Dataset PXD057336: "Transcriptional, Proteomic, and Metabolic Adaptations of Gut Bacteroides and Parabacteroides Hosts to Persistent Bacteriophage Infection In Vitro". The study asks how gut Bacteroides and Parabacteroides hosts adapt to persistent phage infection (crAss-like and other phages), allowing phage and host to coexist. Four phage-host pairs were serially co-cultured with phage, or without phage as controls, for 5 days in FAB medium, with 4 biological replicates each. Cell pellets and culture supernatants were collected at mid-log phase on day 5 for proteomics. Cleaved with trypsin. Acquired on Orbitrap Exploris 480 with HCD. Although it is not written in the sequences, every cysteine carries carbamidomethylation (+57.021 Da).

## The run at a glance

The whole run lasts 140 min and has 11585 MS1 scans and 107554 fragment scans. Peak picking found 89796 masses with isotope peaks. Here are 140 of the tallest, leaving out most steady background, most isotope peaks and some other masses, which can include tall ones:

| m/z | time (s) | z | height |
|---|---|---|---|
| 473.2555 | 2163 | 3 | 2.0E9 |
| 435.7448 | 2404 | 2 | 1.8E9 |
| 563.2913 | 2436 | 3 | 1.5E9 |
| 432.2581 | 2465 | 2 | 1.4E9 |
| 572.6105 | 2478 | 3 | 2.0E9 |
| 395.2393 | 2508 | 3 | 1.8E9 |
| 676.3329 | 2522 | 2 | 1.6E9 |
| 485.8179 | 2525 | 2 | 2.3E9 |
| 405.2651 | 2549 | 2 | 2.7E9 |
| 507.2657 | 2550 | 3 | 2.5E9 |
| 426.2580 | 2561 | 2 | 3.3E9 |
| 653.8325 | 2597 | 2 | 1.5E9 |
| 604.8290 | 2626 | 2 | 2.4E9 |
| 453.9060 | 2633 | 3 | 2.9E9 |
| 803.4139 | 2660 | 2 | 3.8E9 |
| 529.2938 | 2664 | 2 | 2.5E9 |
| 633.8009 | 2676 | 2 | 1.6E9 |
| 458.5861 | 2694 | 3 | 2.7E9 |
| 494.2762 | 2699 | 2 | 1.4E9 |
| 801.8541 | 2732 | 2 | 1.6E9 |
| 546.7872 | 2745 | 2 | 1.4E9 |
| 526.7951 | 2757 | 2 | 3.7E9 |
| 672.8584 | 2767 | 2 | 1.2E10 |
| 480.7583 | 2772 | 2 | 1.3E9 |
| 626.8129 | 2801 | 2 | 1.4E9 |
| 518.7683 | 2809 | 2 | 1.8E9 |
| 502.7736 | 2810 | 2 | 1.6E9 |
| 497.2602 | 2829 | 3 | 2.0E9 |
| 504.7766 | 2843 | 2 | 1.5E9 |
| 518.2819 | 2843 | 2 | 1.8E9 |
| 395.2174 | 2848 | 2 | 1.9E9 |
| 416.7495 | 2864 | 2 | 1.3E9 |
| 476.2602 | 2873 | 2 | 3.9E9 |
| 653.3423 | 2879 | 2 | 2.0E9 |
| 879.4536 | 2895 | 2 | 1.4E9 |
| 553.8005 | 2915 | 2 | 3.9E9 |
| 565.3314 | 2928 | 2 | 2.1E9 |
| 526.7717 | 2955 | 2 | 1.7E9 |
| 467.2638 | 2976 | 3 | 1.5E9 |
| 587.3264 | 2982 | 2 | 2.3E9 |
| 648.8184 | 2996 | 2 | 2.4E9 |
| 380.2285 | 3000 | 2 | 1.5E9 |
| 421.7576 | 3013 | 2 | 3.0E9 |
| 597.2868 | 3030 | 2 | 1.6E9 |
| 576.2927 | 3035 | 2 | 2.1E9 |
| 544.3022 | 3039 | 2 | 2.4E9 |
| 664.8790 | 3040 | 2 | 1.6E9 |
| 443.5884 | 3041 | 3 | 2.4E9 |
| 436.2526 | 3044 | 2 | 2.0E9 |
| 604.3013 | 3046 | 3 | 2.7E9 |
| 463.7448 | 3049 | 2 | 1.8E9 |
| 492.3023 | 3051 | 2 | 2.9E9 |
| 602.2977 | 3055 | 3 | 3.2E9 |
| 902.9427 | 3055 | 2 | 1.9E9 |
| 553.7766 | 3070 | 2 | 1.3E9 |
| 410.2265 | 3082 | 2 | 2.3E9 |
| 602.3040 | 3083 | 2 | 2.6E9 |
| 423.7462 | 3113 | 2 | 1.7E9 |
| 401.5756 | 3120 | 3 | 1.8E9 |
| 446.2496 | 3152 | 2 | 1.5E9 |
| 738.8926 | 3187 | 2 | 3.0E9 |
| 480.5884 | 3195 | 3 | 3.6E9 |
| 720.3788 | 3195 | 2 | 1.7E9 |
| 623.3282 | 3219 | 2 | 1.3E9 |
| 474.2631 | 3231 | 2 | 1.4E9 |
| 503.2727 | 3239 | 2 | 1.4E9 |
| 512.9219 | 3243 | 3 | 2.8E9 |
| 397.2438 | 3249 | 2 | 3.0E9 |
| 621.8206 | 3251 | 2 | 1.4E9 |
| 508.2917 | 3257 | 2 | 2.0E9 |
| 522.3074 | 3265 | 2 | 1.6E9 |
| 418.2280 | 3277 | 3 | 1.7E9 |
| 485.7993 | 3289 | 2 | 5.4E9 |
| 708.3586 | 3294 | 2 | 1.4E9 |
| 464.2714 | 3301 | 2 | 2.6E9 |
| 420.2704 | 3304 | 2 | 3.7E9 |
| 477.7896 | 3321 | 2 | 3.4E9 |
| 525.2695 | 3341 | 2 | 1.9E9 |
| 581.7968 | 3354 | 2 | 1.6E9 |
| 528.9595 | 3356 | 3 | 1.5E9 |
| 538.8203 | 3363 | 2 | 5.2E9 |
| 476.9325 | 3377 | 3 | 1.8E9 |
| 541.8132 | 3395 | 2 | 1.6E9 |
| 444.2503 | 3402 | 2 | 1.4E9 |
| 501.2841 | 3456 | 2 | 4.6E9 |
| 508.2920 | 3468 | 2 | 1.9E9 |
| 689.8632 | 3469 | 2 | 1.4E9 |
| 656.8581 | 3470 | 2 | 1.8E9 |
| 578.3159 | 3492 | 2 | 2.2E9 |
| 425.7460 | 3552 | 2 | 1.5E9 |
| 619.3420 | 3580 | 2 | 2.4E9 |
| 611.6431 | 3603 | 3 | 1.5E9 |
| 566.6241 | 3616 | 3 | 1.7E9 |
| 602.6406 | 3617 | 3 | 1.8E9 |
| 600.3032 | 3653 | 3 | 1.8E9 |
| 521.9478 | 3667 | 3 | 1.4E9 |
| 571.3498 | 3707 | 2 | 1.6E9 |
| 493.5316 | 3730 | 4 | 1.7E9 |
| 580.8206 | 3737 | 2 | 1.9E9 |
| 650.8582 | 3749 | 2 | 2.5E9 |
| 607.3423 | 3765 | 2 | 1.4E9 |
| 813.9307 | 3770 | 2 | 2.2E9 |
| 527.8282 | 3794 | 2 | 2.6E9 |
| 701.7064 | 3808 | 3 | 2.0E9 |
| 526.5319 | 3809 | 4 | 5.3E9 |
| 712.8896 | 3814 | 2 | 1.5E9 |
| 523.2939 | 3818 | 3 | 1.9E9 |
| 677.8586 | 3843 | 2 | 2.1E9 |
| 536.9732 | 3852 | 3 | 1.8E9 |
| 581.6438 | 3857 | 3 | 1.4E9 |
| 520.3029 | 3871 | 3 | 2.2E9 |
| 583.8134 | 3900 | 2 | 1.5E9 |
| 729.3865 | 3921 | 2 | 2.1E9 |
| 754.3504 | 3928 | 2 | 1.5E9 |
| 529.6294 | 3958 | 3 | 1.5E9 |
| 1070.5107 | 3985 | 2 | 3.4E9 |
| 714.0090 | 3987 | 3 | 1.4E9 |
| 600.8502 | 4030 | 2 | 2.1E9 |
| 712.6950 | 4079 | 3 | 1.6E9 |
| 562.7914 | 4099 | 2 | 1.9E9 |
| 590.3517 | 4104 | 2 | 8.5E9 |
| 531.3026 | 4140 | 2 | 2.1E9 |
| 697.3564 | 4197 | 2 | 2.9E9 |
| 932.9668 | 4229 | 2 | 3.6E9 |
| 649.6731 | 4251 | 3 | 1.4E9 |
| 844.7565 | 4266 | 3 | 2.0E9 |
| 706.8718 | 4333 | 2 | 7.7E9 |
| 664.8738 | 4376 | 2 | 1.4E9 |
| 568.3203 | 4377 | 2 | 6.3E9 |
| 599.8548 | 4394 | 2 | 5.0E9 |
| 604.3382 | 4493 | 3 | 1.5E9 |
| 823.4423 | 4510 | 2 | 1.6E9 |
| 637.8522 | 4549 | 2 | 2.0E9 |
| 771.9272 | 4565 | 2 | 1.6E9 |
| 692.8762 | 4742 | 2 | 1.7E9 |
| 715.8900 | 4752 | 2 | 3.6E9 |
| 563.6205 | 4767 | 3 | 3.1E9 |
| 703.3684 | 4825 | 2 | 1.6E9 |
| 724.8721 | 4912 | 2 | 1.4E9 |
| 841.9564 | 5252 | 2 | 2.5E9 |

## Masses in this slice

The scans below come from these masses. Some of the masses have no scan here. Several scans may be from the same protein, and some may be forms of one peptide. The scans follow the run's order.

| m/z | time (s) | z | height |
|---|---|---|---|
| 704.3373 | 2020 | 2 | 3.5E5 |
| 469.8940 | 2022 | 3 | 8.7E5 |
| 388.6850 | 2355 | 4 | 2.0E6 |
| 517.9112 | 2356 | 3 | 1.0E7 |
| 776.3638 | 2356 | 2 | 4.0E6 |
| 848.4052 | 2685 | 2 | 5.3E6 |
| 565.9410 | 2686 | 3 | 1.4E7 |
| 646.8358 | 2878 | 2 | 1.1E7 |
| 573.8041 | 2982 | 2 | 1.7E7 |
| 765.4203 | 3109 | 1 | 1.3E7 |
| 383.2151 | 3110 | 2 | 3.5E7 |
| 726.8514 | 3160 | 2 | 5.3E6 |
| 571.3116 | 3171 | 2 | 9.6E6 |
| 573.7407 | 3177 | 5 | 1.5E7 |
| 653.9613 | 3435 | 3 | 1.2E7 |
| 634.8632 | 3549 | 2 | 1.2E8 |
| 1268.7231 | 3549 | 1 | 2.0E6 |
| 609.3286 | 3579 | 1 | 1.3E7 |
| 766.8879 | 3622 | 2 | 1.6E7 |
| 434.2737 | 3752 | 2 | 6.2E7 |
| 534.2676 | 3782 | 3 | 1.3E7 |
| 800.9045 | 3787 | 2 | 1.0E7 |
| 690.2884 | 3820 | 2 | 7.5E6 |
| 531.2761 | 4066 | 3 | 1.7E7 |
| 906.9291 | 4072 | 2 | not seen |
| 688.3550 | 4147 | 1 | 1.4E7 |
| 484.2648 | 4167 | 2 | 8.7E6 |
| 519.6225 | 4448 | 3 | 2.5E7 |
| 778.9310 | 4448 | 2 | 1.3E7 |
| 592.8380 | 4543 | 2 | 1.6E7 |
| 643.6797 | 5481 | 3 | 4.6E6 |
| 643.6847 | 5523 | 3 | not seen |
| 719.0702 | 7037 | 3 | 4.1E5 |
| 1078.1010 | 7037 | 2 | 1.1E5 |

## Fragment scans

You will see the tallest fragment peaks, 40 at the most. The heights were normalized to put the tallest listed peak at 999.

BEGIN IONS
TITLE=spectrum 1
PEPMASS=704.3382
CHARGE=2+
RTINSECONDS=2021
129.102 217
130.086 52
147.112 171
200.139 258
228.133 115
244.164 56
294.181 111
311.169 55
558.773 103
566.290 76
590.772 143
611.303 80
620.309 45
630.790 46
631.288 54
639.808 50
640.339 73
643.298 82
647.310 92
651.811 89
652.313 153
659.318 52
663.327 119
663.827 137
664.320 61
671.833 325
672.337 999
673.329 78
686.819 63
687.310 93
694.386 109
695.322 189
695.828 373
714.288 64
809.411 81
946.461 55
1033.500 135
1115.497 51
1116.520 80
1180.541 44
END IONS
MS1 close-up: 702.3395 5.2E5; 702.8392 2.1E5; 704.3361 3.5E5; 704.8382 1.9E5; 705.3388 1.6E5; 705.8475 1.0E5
Labelled peaks: y1 (147.112), y2 (294.181), y5 (566.290), y6 (694.386), y7 (809.411), y8 (946.461), y9 (1033.500), y10 (1180.541), y10²⁺ (590.772), y11²⁺ (647.310), b2 (228.133), b6 (714.288), b11²⁺ (631.288), y1-H2O (129.102), y1-NH3 (130.086), y10-CH4SO²⁺ (558.773), b3-CH4SO (311.169), a2 (200.139), parent-CH4SO²⁺ (672.337), parent-H2O²⁺ (695.322), parent-NH3²⁺ (695.828)
Proposed peptide: NLM(ox)SHDKGNTFK, firm, 99%
Protein: Cytosine-specific methyltransferase (dcm, A0AAQ0LR12, Bacteroides intestinalis)

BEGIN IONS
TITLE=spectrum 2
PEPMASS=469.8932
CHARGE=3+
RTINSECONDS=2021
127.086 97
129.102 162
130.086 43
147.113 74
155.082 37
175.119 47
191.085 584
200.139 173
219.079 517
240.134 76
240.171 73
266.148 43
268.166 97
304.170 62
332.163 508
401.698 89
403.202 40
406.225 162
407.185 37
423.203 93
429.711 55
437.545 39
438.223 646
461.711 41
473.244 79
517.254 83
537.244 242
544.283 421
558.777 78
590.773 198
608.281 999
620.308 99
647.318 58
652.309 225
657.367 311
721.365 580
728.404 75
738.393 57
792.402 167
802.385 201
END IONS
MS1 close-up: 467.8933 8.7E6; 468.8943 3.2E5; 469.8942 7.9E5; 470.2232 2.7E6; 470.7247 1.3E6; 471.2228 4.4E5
The same neutral mass as scan 1, at another charge and at about the same time. Shared peaks include that scan's y1, y10²⁺ and y11²⁺.
Labelled peaks: y1 (147.113), y9²⁺ (517.254), y10²⁺ (590.773), y11²⁺ (647.318), y1-H2O (129.102), y1-NH3 (130.086), y7-NH3 (792.402), y10-CH4SO²⁺ (558.777), a2 (200.139)
Proposed peptide: NLM(ox)SHDKGNTFK, good, 90%
Protein: Cytosine-specific methyltransferase (dcm, A0AAQ0LR12, Bacteroides intestinalis)
Likely co-fragmented peptide: M(ox)AIANTM(ox)R, charge 2, m/z 470.22; its peaks: y1 (175.119), b2 (219.079), b3 (332.163), b4 (403.202), y3 (423.203), y4 (537.244), y5 (608.281), y6 (721.365)

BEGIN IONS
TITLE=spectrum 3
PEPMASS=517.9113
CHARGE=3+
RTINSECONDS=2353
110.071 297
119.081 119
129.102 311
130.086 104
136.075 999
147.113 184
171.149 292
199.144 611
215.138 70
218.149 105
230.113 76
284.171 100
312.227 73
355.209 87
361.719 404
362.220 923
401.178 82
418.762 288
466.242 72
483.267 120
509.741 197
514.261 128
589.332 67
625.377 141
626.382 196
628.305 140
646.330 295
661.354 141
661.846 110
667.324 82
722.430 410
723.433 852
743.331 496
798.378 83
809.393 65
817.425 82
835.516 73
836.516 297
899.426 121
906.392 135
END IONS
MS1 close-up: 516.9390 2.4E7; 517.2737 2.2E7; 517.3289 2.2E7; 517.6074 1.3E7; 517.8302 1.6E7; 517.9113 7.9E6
Labelled peaks: y1 (147.113), y2 (284.171), y3 (355.209), y4 (483.267), y5 (646.330), y6 (809.393), b3 (401.178), b4 (514.261), b5 (628.305), b6 (743.331), b7 (906.392), y1-H2O (129.102), y1-NH3 (130.086), y4-NH3 (466.242), H immonium (110.071), Y immonium (136.075)
Proposed peptide: DRELNDYYQAHK, firm, 99%
Protein: Multidrug resistance protein MdtB (mdtB, A0A6N2RBE3, Bacteroides intestinalis)
Likely co-fragmented peptide: VVLPPQKPR, charge 2, m/z 517.33; its peaks: b2 (199.144), b3 (312.227), y5 (625.377), y6 (722.430), y7 (835.516)

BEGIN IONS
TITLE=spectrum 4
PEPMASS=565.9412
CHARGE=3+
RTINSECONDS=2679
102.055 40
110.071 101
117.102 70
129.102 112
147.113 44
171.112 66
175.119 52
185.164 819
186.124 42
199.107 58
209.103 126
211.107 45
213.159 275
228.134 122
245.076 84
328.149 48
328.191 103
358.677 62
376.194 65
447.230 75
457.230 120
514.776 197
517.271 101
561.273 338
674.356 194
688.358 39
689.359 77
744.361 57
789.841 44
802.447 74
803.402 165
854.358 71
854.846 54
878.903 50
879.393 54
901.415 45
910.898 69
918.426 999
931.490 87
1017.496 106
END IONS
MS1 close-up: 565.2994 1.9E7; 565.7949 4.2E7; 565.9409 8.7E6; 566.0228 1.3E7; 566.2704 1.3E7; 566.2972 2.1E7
Labelled peaks: y1 (147.113), y13²⁺ (744.361), b2 (209.103), b7²⁺ (358.677), y1-H2O (129.102), b6-H2O (561.273), E immonium (102.055), H immonium (110.071)
Proposed peptide: AHVGDVHFIQDNESK, tentative, 60%
Protein: dTDP-4-dehydrorhamnose 3,5-epimerase (rfbC, A0AAQ0LPM2, Bacteroides intestinalis), if the peptide is right
Likely co-fragmented peptide: LVDEINASNR, charge 2, m/z 565.79; its peaks: y1 (175.119), b2 (213.159), y3 (376.194), y4 (447.230), b4 (457.230), y6 (674.356), y7 (803.402), y8 (918.426), y9 (1017.496)

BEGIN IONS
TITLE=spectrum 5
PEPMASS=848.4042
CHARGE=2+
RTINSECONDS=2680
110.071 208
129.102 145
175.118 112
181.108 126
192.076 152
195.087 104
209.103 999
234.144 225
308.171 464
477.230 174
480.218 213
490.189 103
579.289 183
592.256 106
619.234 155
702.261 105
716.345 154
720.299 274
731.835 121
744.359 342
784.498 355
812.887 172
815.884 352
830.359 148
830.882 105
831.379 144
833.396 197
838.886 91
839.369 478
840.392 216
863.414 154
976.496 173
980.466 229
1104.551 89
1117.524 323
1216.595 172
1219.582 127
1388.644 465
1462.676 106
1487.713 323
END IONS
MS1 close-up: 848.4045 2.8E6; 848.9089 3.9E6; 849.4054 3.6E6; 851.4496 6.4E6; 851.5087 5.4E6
Labelled peaks: y2 (234.144), y4 (477.230), y5 (592.256), y7 (833.396), y8 (980.466), y9 (1117.524), y10 (1216.595), y12 (1388.644), y13 (1487.713), y13²⁺ (744.359), y14²⁺ (812.887), b2 (209.103), b3 (308.171), b5 (480.218), b6 (579.289), b7 (716.345), b8 (863.414), b9 (976.496), b10 (1104.551), b11 (1219.582), b13 (1462.676), b13²⁺ (731.835), y1-H2O (129.102), a2 (181.108), H immonium (110.071)
Proposed peptide: AHVGDVHFIQDNESK, firm, 99%
Protein: dTDP-4-dehydrorhamnose 3,5-epimerase (rfbC, A0AAQ0LPM2, Bacteroides intestinalis)

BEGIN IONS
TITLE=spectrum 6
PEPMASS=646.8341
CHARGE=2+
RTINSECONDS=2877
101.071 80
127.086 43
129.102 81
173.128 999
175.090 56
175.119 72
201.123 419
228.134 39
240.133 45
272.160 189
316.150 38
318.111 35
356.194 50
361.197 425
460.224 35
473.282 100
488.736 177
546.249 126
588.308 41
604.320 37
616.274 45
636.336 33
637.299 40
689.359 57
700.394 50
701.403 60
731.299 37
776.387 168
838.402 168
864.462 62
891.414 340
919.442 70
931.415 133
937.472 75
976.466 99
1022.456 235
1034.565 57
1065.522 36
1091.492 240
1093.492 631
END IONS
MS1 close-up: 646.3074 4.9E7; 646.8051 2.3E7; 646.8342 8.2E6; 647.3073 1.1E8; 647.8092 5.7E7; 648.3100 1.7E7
Labelled peaks: y1 (175.119), y7 (838.402), y8 (937.472), y9 (1065.522), b2 (228.134), b3 (356.194), Q immonium (101.071)
Proposed peptide: LNQVSDVQAYR, good, 90%
Protein: Cytosine-specific methyltransferase (dcm, A0AAQ0LR12, Bacteroides intestinalis)
Likely co-fragmented peptide: TVAMDSTDGLQR, charge 2, m/z 647.31; its peaks: b2 (201.123), b3 (272.160), y4 (473.282), y5 (588.308), y6 (689.359), y7 (776.387), y8 (891.414), y9 (1022.456), y10 (1093.492)

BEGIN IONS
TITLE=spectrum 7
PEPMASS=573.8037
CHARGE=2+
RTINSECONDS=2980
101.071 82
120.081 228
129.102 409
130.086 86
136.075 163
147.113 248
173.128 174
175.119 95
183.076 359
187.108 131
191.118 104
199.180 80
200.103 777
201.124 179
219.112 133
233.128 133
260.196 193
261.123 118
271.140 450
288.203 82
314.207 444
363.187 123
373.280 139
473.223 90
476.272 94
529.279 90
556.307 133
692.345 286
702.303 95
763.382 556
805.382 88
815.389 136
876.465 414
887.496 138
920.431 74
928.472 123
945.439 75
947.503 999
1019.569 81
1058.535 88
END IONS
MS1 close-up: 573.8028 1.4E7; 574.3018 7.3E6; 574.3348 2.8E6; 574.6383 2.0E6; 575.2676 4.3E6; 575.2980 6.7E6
Labelled peaks: y1 (147.113), y3 (363.187), y4 (476.272), y6 (692.345), y7 (763.382), y8 (876.465), y9 (947.503), b2 (200.103), b3 (271.140), y1-H2O (129.102), y1-NH3 (130.086), y10-NH3 (1058.535), y10-H2O²⁺ (529.279), b2-NH3 (183.076), Q immonium (101.071)
Proposed peptide: AQALASELTDK, firm, 99%
Protein: Multidrug resistance protein MdtB (mdtB, A0A6N2RBE3, Bacteroides intestinalis)

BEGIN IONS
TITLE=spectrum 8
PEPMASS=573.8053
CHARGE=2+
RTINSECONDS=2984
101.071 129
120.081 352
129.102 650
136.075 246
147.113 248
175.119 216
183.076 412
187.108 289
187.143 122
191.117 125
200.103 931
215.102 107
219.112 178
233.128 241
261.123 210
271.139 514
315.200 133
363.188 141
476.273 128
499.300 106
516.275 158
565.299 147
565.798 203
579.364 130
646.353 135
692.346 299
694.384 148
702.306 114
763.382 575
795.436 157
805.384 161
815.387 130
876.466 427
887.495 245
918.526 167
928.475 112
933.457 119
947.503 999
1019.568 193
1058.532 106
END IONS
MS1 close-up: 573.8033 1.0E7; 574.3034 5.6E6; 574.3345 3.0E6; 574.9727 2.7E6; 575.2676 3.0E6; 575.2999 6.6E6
The same precursor as scan 7 and at about the same time. Recurring here: that scan's b3, y1, y3, y4, y6, y7, y8 and y9.
Labelled peaks: y1 (147.113), y3 (363.188), y4 (476.273), y6 (692.346), y7 (763.382), y8 (876.466), y9 (947.503), b2 (200.103), b3 (271.139), y1-H2O (129.102), y10-NH3 (1058.532), b2-NH3 (183.076), Q immonium (101.071)
Proposed peptide: AQALASELTDK, firm, 99%
Protein: Multidrug resistance protein MdtB (mdtB, A0A6N2RBE3, Bacteroides intestinalis)

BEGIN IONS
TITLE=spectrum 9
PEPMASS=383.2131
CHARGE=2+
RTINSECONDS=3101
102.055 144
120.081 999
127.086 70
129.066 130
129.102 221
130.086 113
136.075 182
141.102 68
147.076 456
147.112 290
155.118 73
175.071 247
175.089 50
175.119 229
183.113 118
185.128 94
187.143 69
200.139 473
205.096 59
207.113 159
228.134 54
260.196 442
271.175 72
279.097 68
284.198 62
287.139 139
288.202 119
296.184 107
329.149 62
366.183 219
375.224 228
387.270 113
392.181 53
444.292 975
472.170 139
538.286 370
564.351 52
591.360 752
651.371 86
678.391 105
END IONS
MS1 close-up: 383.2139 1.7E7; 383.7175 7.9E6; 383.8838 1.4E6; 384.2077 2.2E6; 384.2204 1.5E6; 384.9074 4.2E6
Labelled peaks: y1 (175.119), y2 (288.202), y3 (387.270), y4 (444.292), y5 (591.360), y5²⁺ (296.184), y6 (678.391), b2 (175.071), y2-NH3 (271.175), a2 (147.076), int FG (205.096), F immonium (120.081)
Proposed peptide: SSFGVLR, good, 90%
Protein: dTDP-4-dehydrorhamnose 3,5-epimerase (rfbC, A0AAQ0LPM2, Bacteroides intestinalis)

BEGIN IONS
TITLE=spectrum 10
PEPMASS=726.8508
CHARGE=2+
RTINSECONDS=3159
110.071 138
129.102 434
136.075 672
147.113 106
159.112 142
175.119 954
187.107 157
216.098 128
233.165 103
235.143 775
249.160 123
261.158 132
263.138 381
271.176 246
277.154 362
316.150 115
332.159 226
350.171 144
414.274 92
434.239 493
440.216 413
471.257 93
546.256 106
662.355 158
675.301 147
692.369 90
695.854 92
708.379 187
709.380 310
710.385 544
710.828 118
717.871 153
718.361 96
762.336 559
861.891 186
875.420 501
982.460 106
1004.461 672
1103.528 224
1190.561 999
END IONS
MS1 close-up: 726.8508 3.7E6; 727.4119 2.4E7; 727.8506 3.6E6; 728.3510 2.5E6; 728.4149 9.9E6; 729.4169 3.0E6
Labelled peaks: y1 (175.119), y4 (546.256), y5 (675.301), y6 (762.336), y7 (875.420), y8 (1004.461), y9 (1103.528), y10 (1190.561), b2 (263.138), b3 (350.171), b3-H2O (332.159), a2 (235.143), int VS-CO (159.112), int VS (187.107), int SVE (316.150), Y immonium (136.075)
Proposed peptide: YVSVELSEENQR, firm, 99%
Protein: dTDP-4-dehydrorhamnose 3,5-epimerase (rfbC, A0AAQ0LPM2, Bacteroides intestinalis)

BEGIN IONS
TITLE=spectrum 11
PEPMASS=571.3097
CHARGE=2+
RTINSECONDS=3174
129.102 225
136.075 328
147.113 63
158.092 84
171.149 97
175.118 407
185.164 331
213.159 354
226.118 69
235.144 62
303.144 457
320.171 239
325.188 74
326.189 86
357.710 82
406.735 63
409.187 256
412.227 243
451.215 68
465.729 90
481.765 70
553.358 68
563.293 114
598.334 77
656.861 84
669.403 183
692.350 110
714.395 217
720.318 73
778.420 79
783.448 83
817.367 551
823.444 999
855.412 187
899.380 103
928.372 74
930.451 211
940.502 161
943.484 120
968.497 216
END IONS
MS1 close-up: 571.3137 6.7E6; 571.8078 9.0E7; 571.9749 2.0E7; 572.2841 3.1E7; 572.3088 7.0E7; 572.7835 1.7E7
Labelled peaks: y1 (175.118), y6 (669.403), y7 (783.448), y8 (943.484), y1-NH3 (158.092), a2 (171.149)
Proposed peptide: VVCNPLVNAR, good, 90%
Protein: Preprotein translocase subunit SecD (BILFYP9_00112, A0A6N2V870, Bacteroides intestinalis)
Likely co-fragmented peptide: YRPQFYLR, charge 2, m/z 571.81; its peaks: b2 (320.171), y4 (598.334), b5 (692.350), y6 (823.444), b6 (855.412), b7 (968.497)

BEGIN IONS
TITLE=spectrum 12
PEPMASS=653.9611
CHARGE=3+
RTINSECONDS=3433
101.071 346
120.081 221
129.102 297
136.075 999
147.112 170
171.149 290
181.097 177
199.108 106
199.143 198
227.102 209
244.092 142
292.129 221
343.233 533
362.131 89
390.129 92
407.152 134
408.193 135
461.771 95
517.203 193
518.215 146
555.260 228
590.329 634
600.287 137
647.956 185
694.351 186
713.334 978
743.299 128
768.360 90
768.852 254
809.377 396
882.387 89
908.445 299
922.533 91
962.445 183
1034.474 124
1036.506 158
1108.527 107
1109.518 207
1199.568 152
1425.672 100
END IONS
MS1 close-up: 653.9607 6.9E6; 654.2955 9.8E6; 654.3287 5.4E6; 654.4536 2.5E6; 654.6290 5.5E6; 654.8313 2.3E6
Labelled peaks: y1 (147.112), y5 (694.351), y6 (809.377), y7 (908.445), y8 (1036.506), y9 (1199.568), y9²⁺ (600.287), y11 (1425.672), y11²⁺ (713.334), b2 (244.092), b3 (407.152), y1-H2O (129.102), y12-H2O²⁺ (768.360), y12-NH3²⁺ (768.852), b3-NH3 (390.129), b4-H2O (517.203), b6-H2O (743.299), a1 (101.071), parent-H2O³⁺ (647.956), int PE-CO (199.108), int PE (227.102), int YQ (292.129), F immonium (120.081), Y immonium (136.075)
Proposed peptide: QDYQPEYQVDFDREK, firm, 99%
Protein: Multidrug resistance protein MdtB (mdtB, A0A6N2RBE3, Bacteroides intestinalis)

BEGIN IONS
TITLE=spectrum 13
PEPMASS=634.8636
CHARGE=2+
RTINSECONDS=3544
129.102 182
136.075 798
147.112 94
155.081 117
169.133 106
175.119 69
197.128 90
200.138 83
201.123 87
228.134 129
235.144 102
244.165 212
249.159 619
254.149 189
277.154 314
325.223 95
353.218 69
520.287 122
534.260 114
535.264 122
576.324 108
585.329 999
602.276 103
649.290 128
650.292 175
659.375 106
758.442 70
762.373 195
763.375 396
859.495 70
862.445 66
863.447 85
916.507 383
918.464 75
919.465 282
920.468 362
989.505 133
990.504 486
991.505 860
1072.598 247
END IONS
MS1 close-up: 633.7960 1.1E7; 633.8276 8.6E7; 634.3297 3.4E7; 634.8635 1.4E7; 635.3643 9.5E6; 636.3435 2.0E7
Labelled peaks: y1 (147.112), y2 (244.165), y7 (659.375), y8 (758.442), y9 (859.495), y10 (916.507), y12 (1072.598), y13²⁺ (585.329), b2 (197.128), b3 (254.149), b4 (353.218), y1-H2O (129.102), y13-H2O²⁺ (576.324), a2 (169.133), a4 (325.223)
Proposed peptide: VPGVGTVSISGAPK, firm, 99%
Protein: Multidrug resistance protein MdtB (mdtB, A0A6N2RBE3, Bacteroides intestinalis)
Likely co-fragmented peptide: YLAGVLDSNASR, charge 2, m/z 633.33; its peaks: y1 (175.119), b2 (277.154), y5 (534.260), y6 (649.290), y7 (762.373), y9 (918.464), y10 (989.505)

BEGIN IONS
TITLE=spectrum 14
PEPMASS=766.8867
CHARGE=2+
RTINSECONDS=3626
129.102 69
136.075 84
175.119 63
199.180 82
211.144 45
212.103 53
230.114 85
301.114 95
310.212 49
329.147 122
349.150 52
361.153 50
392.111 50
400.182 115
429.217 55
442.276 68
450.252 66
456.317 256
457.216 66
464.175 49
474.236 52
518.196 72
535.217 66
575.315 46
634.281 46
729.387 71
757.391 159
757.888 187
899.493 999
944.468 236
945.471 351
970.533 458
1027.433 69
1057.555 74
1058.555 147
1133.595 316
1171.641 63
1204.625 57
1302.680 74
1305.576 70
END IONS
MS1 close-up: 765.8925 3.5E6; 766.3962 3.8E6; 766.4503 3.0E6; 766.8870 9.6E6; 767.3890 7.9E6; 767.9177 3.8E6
Labelled peaks: y1 (175.119), y5 (575.315), y8 (899.493), y8²⁺ (450.252), y9 (970.533), y10 (1133.595), y11 (1204.625), b3 (329.147), b4 (400.182), b6 (634.281), parent-H2O²⁺ (757.888), int DNA (301.114), int NAY (349.150), int DNAY (464.175), Y immonium (136.075)
Proposed peptide: VDNAYAPQVEASIR, good, 90%
Protein: dTDP-4-dehydrorhamnose 3,5-epimerase (rfbC, A0AAQ0LPM2, Bacteroides intestinalis)

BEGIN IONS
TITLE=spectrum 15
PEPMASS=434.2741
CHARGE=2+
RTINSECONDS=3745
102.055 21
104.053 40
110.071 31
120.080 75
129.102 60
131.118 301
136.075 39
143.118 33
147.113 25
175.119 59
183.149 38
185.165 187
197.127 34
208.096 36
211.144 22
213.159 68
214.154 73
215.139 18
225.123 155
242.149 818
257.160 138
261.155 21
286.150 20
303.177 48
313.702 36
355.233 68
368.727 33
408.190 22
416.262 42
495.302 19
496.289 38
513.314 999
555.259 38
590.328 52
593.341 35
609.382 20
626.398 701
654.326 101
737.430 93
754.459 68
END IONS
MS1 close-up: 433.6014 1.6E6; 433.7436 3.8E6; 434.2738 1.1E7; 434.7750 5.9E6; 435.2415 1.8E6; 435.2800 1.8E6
Labelled peaks: y1 (175.119), y3 (303.177), y4 (416.262), y5 (513.314), y5²⁺ (257.160), y6 (626.398), y6²⁺ (313.702), y7 (754.459), b2 (242.149), b3 (355.233), y3-NH3 (286.150), y5-NH3 (496.289), y7-NH3 (737.430), b2-NH3 (225.123), a2 (214.154), int LP-CO (183.149), int LP (211.144)
Proposed peptide: LQLPIGAR, firm, 99%
Protein: Multidrug resistance protein MdtB (mdtB, A0A6N2RBE3, Bacteroides intestinalis)

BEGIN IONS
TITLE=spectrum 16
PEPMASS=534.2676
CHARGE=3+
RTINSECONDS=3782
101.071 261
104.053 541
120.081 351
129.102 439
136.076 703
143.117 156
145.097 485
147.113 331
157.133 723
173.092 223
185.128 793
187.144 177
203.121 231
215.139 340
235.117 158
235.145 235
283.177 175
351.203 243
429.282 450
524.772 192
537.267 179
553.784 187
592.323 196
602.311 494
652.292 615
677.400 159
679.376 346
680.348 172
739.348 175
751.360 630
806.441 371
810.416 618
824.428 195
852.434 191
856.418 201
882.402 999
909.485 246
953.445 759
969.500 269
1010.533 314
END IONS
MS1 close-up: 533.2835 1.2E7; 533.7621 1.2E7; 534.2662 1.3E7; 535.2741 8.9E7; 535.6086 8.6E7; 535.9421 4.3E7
Labelled peaks: y1 (147.113), y4 (429.282), y6 (679.376), y7 (810.416), y8 (909.485), y9 (1010.533), y1-H2O (129.102), a2 (101.071), int PGK (283.177), M immonium (104.053), Y immonium (136.076)
Proposed peptide: AGLDAYTVMSYPGKK, good, 90%
Protein: Signal peptide peptidase SppA (sppA, A0A414L490, Bacteroides intestinalis)

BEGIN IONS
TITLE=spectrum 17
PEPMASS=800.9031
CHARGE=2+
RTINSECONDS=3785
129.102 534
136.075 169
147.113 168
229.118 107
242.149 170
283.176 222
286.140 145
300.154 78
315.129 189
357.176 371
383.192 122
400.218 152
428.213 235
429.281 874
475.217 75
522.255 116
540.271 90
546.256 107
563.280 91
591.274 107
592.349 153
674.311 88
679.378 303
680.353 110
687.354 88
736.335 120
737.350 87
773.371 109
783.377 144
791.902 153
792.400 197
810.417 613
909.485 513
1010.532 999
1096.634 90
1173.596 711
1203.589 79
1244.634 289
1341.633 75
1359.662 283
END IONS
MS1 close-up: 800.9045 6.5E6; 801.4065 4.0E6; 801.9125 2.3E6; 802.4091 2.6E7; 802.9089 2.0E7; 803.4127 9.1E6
The same neutral mass as scan 16, in a different charge state and at about the same time. Shared peaks include that scan's y1, y4, y6, y7, y8 and y9.
Labelled peaks: y1 (147.113), y4 (429.281), y5 (592.349), y6 (679.378), y7 (810.417), y8 (909.485), y9 (1010.532), y10 (1173.596), y11 (1244.634), y12 (1359.662), b3 (242.149), b4 (357.176), b5 (428.213), b6 (591.274), y1-H2O (129.102), b7-H2O (674.311), a5 (400.218), a6 (563.280), parent-H2O²⁺ (791.902), int LD (229.118), int PGK (283.176), int GLD (286.140), int LDA (300.154), Y immonium (136.075), parent-H2O²⁺ isotope (792.400)
Proposed peptide: AGLDAYTVMSYPGKK, firm, 99%
Protein: Signal peptide peptidase SppA (sppA, A0A414L490, Bacteroides intestinalis)

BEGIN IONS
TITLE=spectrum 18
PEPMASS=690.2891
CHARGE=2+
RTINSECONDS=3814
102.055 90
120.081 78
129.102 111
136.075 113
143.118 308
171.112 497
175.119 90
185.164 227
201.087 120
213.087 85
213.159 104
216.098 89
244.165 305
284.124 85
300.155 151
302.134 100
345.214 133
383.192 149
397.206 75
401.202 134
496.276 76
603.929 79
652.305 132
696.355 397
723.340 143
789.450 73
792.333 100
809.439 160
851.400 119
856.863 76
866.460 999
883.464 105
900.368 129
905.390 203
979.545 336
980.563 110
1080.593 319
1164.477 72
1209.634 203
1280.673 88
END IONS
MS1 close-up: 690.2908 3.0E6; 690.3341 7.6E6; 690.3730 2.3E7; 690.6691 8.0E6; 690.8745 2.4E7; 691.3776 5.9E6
Labelled peaks: y1 (175.119), y8 (900.368), y10 (1164.477), b2 (216.098), F immonium (120.081), Y immonium (136.075)
Proposed peptide: TNTYSDFGMMGR, good, 90%
Protein: Signal peptide peptidase SppA (sppA, A0A414L490, Bacteroides intestinalis)
Likely co-fragmented peptide: VAETLGISTYTPK, charge 2, m/z 690.37; its peaks: b2 (171.112), y2 (244.165), b3 (300.155), y3 (345.214), b4 (401.202), y6 (696.355), y7 (809.439), y8 (866.460), y9 (979.545), y10 (1080.593), y11 (1209.634), y12 (1280.673)

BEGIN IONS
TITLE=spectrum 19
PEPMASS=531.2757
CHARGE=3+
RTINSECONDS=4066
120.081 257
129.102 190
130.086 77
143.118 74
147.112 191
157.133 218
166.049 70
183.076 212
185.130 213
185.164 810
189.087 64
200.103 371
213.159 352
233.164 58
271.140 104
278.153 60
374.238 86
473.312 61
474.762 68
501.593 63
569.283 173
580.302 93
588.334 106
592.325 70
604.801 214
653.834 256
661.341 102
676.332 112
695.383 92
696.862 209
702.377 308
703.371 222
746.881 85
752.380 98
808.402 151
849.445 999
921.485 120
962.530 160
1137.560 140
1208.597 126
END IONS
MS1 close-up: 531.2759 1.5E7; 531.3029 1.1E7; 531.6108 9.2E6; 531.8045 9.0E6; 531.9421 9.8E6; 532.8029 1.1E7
Compared with scan 8, the neutral mass is about 445.21 Da heavier. The peaks in common include scan 8's b2, b3 and y1. Shifted by that mass: that scan's y3 to 808.402 (y6 here), y4 to 921.485 (y7 here), y6 to 1137.560 (y9 here), y7 to 1208.597 (y10 here).
Labelled peaks: y1 (147.112), y2 (278.153), y4 (592.325), y6 (808.402), y7 (921.485), y9 (1137.560), y9²⁺ (569.283), y10 (1208.597), y10²⁺ (604.801), y11²⁺ (661.341), y12²⁺ (696.862), b2 (200.103), b3 (271.140), y1-H2O (129.102), y1-NH3 (130.086), y13-NH3²⁺ (752.380), b2-NH3 (183.076)
Proposed peptide: AQALASELTDKWMK, firm, 99%
Protein: Multidrug resistance protein MdtB (mdtB, A0A6N2RBE3, Bacteroides intestinalis)
Likely co-fragmented peptide: VLFNDVNLK, charge 2, m/z 531.30; its peaks: b2 (213.159), y3 (374.238), y5 (588.334), y6 (702.377), y7 (849.445), y8 (962.530)

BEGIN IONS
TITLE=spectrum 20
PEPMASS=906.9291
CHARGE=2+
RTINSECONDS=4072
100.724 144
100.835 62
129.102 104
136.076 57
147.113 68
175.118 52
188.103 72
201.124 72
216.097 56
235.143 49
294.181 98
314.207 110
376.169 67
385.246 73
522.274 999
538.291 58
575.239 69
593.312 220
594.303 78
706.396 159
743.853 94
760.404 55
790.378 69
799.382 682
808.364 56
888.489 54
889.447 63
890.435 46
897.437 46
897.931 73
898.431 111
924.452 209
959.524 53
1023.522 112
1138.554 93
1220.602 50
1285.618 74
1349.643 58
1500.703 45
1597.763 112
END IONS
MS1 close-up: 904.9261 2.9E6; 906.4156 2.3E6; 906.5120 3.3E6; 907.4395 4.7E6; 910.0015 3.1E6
Labelled peaks: y1 (175.118), y4 (538.291), y8 (924.452), y9 (1023.522), y10 (1138.554), y11 (1285.618), y14 (1500.703), y15 (1597.763), y15²⁺ (799.382), b2 (216.097), y15-H2O²⁺ (790.378), a2 (188.103), parent-H2O²⁺ (897.931), Y immonium (136.076), parent-H2O²⁺ isotope (898.431)
Proposed peptide: NTPGGTFDVGNNTYSLR, firm, 99%
Protein: Multidrug resistance protein MdtB (mdtB, A0A6N2RBE3, Bacteroides intestinalis)

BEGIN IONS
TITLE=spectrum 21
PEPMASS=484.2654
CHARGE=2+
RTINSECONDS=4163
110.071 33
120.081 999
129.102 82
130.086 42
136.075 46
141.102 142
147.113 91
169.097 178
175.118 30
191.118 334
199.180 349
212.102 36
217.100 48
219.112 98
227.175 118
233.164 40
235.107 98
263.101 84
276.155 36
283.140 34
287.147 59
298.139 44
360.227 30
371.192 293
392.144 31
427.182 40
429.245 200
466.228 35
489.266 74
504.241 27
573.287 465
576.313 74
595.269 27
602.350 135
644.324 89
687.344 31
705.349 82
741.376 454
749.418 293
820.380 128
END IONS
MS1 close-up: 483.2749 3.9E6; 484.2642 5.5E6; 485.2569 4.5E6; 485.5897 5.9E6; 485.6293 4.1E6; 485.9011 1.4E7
Labelled peaks: y1 (147.113), y3 (360.227), y4 (489.266), y5 (602.350), y6 (749.418), b2 (219.112), y1-H2O (129.102), y1-NH3 (130.086), a2 (191.118), int FLEN (504.241), F immonium (120.081)
Proposed peptide: AFFLENVK, firm, 99%
Protein: Cytosine-specific methyltransferase (dcm, A0AAQ0LR12, Bacteroides intestinalis)

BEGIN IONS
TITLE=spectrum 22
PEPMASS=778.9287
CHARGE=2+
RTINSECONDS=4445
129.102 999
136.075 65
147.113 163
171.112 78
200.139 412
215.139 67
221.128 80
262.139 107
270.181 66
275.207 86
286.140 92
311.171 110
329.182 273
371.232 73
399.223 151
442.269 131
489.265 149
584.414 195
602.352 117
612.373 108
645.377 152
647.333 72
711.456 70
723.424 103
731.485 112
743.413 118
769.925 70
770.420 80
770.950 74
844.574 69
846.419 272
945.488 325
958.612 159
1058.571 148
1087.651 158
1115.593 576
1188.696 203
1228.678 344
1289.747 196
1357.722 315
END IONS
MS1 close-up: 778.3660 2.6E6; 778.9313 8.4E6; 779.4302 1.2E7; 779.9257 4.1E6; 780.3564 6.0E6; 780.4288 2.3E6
Labelled peaks: y1 (147.113), y2 (262.139), y5 (489.265), y6 (602.352), y8 (846.419), y9 (945.488), y10 (1058.571), y11 (1115.593), y12 (1228.678), y13 (1357.722), y14²⁺ (743.413), b2 (200.139), b3 (329.182), b4 (442.269), b6 (612.373), y1-H2O (129.102), b3-H2O (311.171), parent-H2O²⁺ (769.925), parent-NH3²⁺ (770.420), int LG (171.112), int GLV (270.181), int GLD (286.140)
Proposed peptide: AKELGLVDELGGLDK, good, 90%; alternatively AKELGLVDELGGIDK, speculative, 10%
Protein: Signal peptide peptidase SppA (sppA, A0A414L490, Bacteroides intestinalis)

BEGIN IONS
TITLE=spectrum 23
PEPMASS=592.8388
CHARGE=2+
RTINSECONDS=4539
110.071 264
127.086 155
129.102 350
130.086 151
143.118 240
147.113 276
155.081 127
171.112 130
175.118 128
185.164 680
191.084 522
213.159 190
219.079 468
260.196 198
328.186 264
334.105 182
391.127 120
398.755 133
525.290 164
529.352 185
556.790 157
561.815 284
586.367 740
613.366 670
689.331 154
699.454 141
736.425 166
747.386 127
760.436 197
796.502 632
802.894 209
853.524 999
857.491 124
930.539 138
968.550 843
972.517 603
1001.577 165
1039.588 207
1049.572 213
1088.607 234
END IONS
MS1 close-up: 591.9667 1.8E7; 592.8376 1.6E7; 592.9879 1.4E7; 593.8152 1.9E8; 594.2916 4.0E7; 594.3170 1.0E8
Labelled peaks: y1 (147.113), y5 (613.366), y7 (857.491), y8 (972.517), b2 (213.159), b3 (328.186), y1-H2O (129.102), y1-NH3 (130.086), a2 (185.164)
Proposed peptide: VIDMLPQLQK, good, 90%
Protein: Multidrug resistance protein MdtB (mdtB, A0A6N2RBE3, Bacteroides intestinalis)
Likely co-fragmented peptide: M(ox)ADGPLGGLLAR, charge 2, m/z 593.82; its peaks: y1 (175.118), b2 (219.079), b3 (334.105), b4 (391.127), y6 (586.367), y7 (699.454), y8 (796.502), y9 (853.524), y10 (968.550), y11 (1039.588)

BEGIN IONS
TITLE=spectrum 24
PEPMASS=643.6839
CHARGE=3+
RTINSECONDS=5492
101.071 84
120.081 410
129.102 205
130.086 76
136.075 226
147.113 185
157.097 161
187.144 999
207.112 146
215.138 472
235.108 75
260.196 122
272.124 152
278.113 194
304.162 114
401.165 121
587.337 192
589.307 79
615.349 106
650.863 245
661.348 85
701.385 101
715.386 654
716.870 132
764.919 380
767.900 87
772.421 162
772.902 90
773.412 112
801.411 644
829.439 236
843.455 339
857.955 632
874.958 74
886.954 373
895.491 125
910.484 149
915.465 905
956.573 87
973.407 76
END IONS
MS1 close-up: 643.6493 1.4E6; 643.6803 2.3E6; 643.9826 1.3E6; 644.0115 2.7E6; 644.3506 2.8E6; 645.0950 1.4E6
Labelled peaks: y1 (147.113), y2 (260.196), y13²⁺ (772.902), y14²⁺ (801.411), y15²⁺ (857.955), b2 (215.138), y1-H2O (129.102), y1-NH3 (130.086), a2 (187.144)
Proposed peptide: TLIGIDEDDRMPVLTLK, good, 90%
Protein: Signal peptide peptidase SppA (sppA, A0A414L490, Bacteroides intestinalis)
Likely co-fragmented peptide: AYNDFSQFIAANPTLEK, charge 3, m/z 643.65; its peaks: b2 (235.108), y5 (587.337), y6 (701.385), y7 (772.421), y8 (843.455), b8 (973.407)

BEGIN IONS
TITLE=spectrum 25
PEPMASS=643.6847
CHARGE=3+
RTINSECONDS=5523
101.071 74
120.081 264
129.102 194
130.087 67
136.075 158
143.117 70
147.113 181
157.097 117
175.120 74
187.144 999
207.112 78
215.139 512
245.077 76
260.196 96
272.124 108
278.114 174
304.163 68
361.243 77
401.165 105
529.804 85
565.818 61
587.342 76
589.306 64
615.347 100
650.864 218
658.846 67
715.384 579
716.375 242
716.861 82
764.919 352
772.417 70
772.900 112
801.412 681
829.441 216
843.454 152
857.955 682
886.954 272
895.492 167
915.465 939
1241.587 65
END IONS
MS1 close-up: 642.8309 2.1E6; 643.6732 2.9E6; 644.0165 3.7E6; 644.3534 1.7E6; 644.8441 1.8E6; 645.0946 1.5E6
The same precursor as scan 24. Shared peaks include that scan's b2, y1, y2, y13²⁺, y14²⁺ and y15²⁺.
Labelled peaks: y1 (147.113), y2 (260.196), y3 (361.243), y11²⁺ (658.846), y13²⁺ (772.900), y14²⁺ (801.412), y15²⁺ (857.955), b2 (215.139), y1-H2O (129.102), y1-NH3 (130.087), b11-H2O (1241.587), a2 (187.144), int DE (245.077)
Proposed peptide: TLIGIDEDDRMPVLTLK, firm, 99%
Protein: Signal peptide peptidase SppA (sppA, A0A414L490, Bacteroides intestinalis)

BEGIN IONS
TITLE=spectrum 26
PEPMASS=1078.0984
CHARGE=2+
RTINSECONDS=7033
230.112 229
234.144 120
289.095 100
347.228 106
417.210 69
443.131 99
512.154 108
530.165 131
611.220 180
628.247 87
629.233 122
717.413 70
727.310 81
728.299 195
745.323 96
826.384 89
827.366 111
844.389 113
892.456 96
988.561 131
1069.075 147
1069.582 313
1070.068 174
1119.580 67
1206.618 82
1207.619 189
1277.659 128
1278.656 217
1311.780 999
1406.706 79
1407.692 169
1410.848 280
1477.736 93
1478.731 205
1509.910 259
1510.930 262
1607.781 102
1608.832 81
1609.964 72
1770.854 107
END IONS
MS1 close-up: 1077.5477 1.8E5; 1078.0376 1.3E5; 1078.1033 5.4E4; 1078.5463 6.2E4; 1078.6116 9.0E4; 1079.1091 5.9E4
Labelled peaks: y6 (717.413), y9 (988.561), y12 (1311.780), y13 (1410.848), y14 (1509.910), b2 (289.095), b7 (745.323), b8 (844.389), b4-NH3 (443.131), b5-NH3 (530.165), b6-H2O (628.247), b6-NH3 (629.233), b7-H2O (727.310), b7-NH3 (728.299), b8-H2O (826.384), b8-NH3 (827.366), parent-H2O²⁺ (1069.075), parent-NH3²⁺ (1069.582)
Proposed peptide: QCGNSVVVPLITAVSEQLIK, fair, 65%; alternatively QCGNSVVVPLITAVSEQIIK, speculative, 20%
Protein: Cytosine-specific methyltransferase (dcm, A0AAQ0LR12, Bacteroides intestinalis)
Likely co-fragmented peptide: IGLTYEAEASNLTSDEIISK, charge 2, m/z 1077.55; its peaks: y2 (234.144), y3 (347.228), y8 (892.456), y10 (1119.580), y11 (1206.618), y14 (1477.736)

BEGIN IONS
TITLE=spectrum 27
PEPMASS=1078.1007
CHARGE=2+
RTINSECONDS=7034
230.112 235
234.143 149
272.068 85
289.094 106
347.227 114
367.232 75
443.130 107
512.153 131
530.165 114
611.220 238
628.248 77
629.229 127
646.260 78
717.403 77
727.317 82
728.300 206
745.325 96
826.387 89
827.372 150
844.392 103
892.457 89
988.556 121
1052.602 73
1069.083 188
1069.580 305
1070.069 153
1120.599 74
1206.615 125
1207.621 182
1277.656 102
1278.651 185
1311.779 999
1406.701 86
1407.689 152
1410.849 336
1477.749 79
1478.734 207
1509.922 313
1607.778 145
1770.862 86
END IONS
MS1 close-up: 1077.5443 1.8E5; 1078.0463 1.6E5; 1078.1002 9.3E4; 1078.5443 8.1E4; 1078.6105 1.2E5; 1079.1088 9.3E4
Labelled peaks: y6 (717.403), y9 (988.556), y12 (1311.779), y13 (1410.849), y14 (1509.922), b2 (289.094), b6 (646.260), b7 (745.325), b8 (844.392), b2-NH3 (272.068), b4-NH3 (443.130), b5-NH3 (530.165), b6-H2O (628.248), b6-NH3 (629.229), b7-H2O (727.317), b7-NH3 (728.300), b8-H2O (826.387), b8-NH3 (827.372), parent-H2O²⁺ (1069.083), parent-NH3²⁺ (1069.580)
Proposed peptide: QCGNSVVVPLITAVSEQLIK, fair, 65%; alternatively QCGNSVVVPLITAVSEQIIK, speculative, 20%
Protein: Cytosine-specific methyltransferase (dcm, A0AAQ0LR12, Bacteroides intestinalis)
Likely co-fragmented peptide: IGLTYEAEASNLTSDEIISK, charge 2, m/z 1077.55; its peaks: y2 (234.143), y3 (347.227), y8 (892.457), y11 (1206.615), y12 (1277.656)

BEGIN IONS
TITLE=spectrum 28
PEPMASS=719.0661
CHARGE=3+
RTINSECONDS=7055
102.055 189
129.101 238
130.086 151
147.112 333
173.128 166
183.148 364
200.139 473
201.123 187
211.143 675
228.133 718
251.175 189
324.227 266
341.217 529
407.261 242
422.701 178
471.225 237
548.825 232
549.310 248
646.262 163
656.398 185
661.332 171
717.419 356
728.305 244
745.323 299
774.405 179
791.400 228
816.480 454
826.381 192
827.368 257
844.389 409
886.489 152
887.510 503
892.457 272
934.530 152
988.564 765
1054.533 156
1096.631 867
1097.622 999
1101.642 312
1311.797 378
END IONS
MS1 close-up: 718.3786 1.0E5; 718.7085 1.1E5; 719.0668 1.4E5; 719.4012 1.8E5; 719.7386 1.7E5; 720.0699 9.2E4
Labelled peaks: y1 (147.112), y4²⁺ (251.175), y6 (717.419), y7 (816.480), y8 (887.510), y9 (988.564), y10 (1101.642), y12 (1311.797), y12²⁺ (656.398), b6 (646.262), b7 (745.323), b8 (844.389), b10 (1054.533), y1-H2O (129.101), y1-NH3 (130.086), b7-NH3 (728.305), b8-H2O (826.381), b8-NH3 (827.368), int PL-CO (183.148), int PL (211.143), int PLI (324.227), E immonium (102.055)
Proposed peptide: QCGNSVVVPLITAVSEQLIK, fair, 75%; alternatively QCGNSVVVPLITAVSEQIIK, speculative, 25%
Protein: Cytosine-specific methyltransferase (dcm, A0AAQ0LR12, Bacteroides intestinalis)

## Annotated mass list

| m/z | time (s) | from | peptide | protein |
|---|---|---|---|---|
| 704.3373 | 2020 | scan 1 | NLM(ox)SHDKGNTFK | dcm |
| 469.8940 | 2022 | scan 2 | NLM(ox)SHDKGNTFK | dcm |
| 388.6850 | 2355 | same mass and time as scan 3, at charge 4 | DRELNDYYQAHK | mdtB |
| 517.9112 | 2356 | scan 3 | DRELNDYYQAHK | mdtB |
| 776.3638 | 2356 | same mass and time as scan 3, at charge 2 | DRELNDYYQAHK | mdtB |
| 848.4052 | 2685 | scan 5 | AHVGDVHFIQDNESK | rfbC |
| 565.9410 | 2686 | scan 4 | AHVGDVHFIQDNESK (uncertain) | rfbC, if the peptide is right |
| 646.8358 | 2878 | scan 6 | LNQVSDVQAYR | dcm |
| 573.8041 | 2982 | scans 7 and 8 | AQALASELTDK | mdtB |
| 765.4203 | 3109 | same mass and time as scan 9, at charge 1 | SSFGVLR | rfbC |
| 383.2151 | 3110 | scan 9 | SSFGVLR | rfbC |
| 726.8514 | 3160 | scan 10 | YVSVELSEENQR | rfbC |
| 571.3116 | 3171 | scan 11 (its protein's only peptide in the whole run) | VVCNPLVNAR | Preprotein translocase subunit SecD (A0A6N2V870) (rests on one peptide) |
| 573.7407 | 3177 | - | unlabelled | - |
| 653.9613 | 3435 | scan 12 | QDYQPEYQVDFDREK | mdtB |
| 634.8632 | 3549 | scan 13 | VPGVGTVSISGAPK | mdtB |
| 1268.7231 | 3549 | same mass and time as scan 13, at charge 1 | VPGVGTVSISGAPK | mdtB |
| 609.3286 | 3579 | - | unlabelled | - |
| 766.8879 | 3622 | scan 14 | VDNAYAPQVEASIR | rfbC |
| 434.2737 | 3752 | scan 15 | LQLPIGAR | mdtB |
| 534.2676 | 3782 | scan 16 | AGLDAYTVMSYPGKK | sppA |
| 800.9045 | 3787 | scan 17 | AGLDAYTVMSYPGKK | sppA |
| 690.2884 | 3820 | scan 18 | TNTYSDFGMMGR | sppA |
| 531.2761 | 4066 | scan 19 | AQALASELTDKWMK | mdtB |
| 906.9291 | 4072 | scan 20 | NTPGGTFDVGNNTYSLR | mdtB |
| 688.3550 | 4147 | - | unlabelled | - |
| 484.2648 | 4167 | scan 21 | AFFLENVK | dcm |
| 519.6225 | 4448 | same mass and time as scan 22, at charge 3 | AKELGLVDELGGLDK | sppA |
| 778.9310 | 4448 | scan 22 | AKELGLVDELGGLDK | sppA |
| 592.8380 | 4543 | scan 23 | VIDMLPQLQK | mdtB |
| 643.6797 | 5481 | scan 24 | TLIGIDEDDRMPVLTLK | sppA |
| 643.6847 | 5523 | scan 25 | TLIGIDEDDRMPVLTLK | sppA |
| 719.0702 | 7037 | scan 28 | QCGNSVVVPLITAVSEQLIK (I or L uncertain) | dcm |
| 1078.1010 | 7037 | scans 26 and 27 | QCGNSVVVPLITAVSEQLIK (I or L uncertain) | dcm |

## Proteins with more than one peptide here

- Scans 1, 2, 6, 21, 26, 27 and 28: 4 peptides of Cytosine-specific methyltransferase (dcm, A0AAQ0LR12, Bacteroides intestinalis). These scans cover residues 227-246 and 396-426 of its 431 residues.
- Scans 3, 7, 8, 12, 13, 15, 19, 20 and 23: 8 peptides of Multidrug resistance protein MdtB (mdtB, A0A6N2RBE3, Bacteroides intestinalis). These scans cover residues 167-180, 212-228, 298-307, 566-573, 577-590, 713-727 and 1036-1047 of its 1056 residues.
- Scans 5, 9, 10 and 14: 4 peptides of dTDP-4-dehydrorhamnose 3,5-epimerase (rfbC, A0AAQ0LPM2, Bacteroides intestinalis). These scans cover residues 37-58, 97-108 and 133-146 of its 182 residues. Scan 4 may belong here too.
- Scans 16, 17, 18, 22, 24 and 25: 4 peptides of Signal peptide peptidase SppA (sppA, A0A414L490, Bacteroides intestinalis). These scans cover residues 272-288, 437-448, 498-512 and 521-535 of its 589 residues.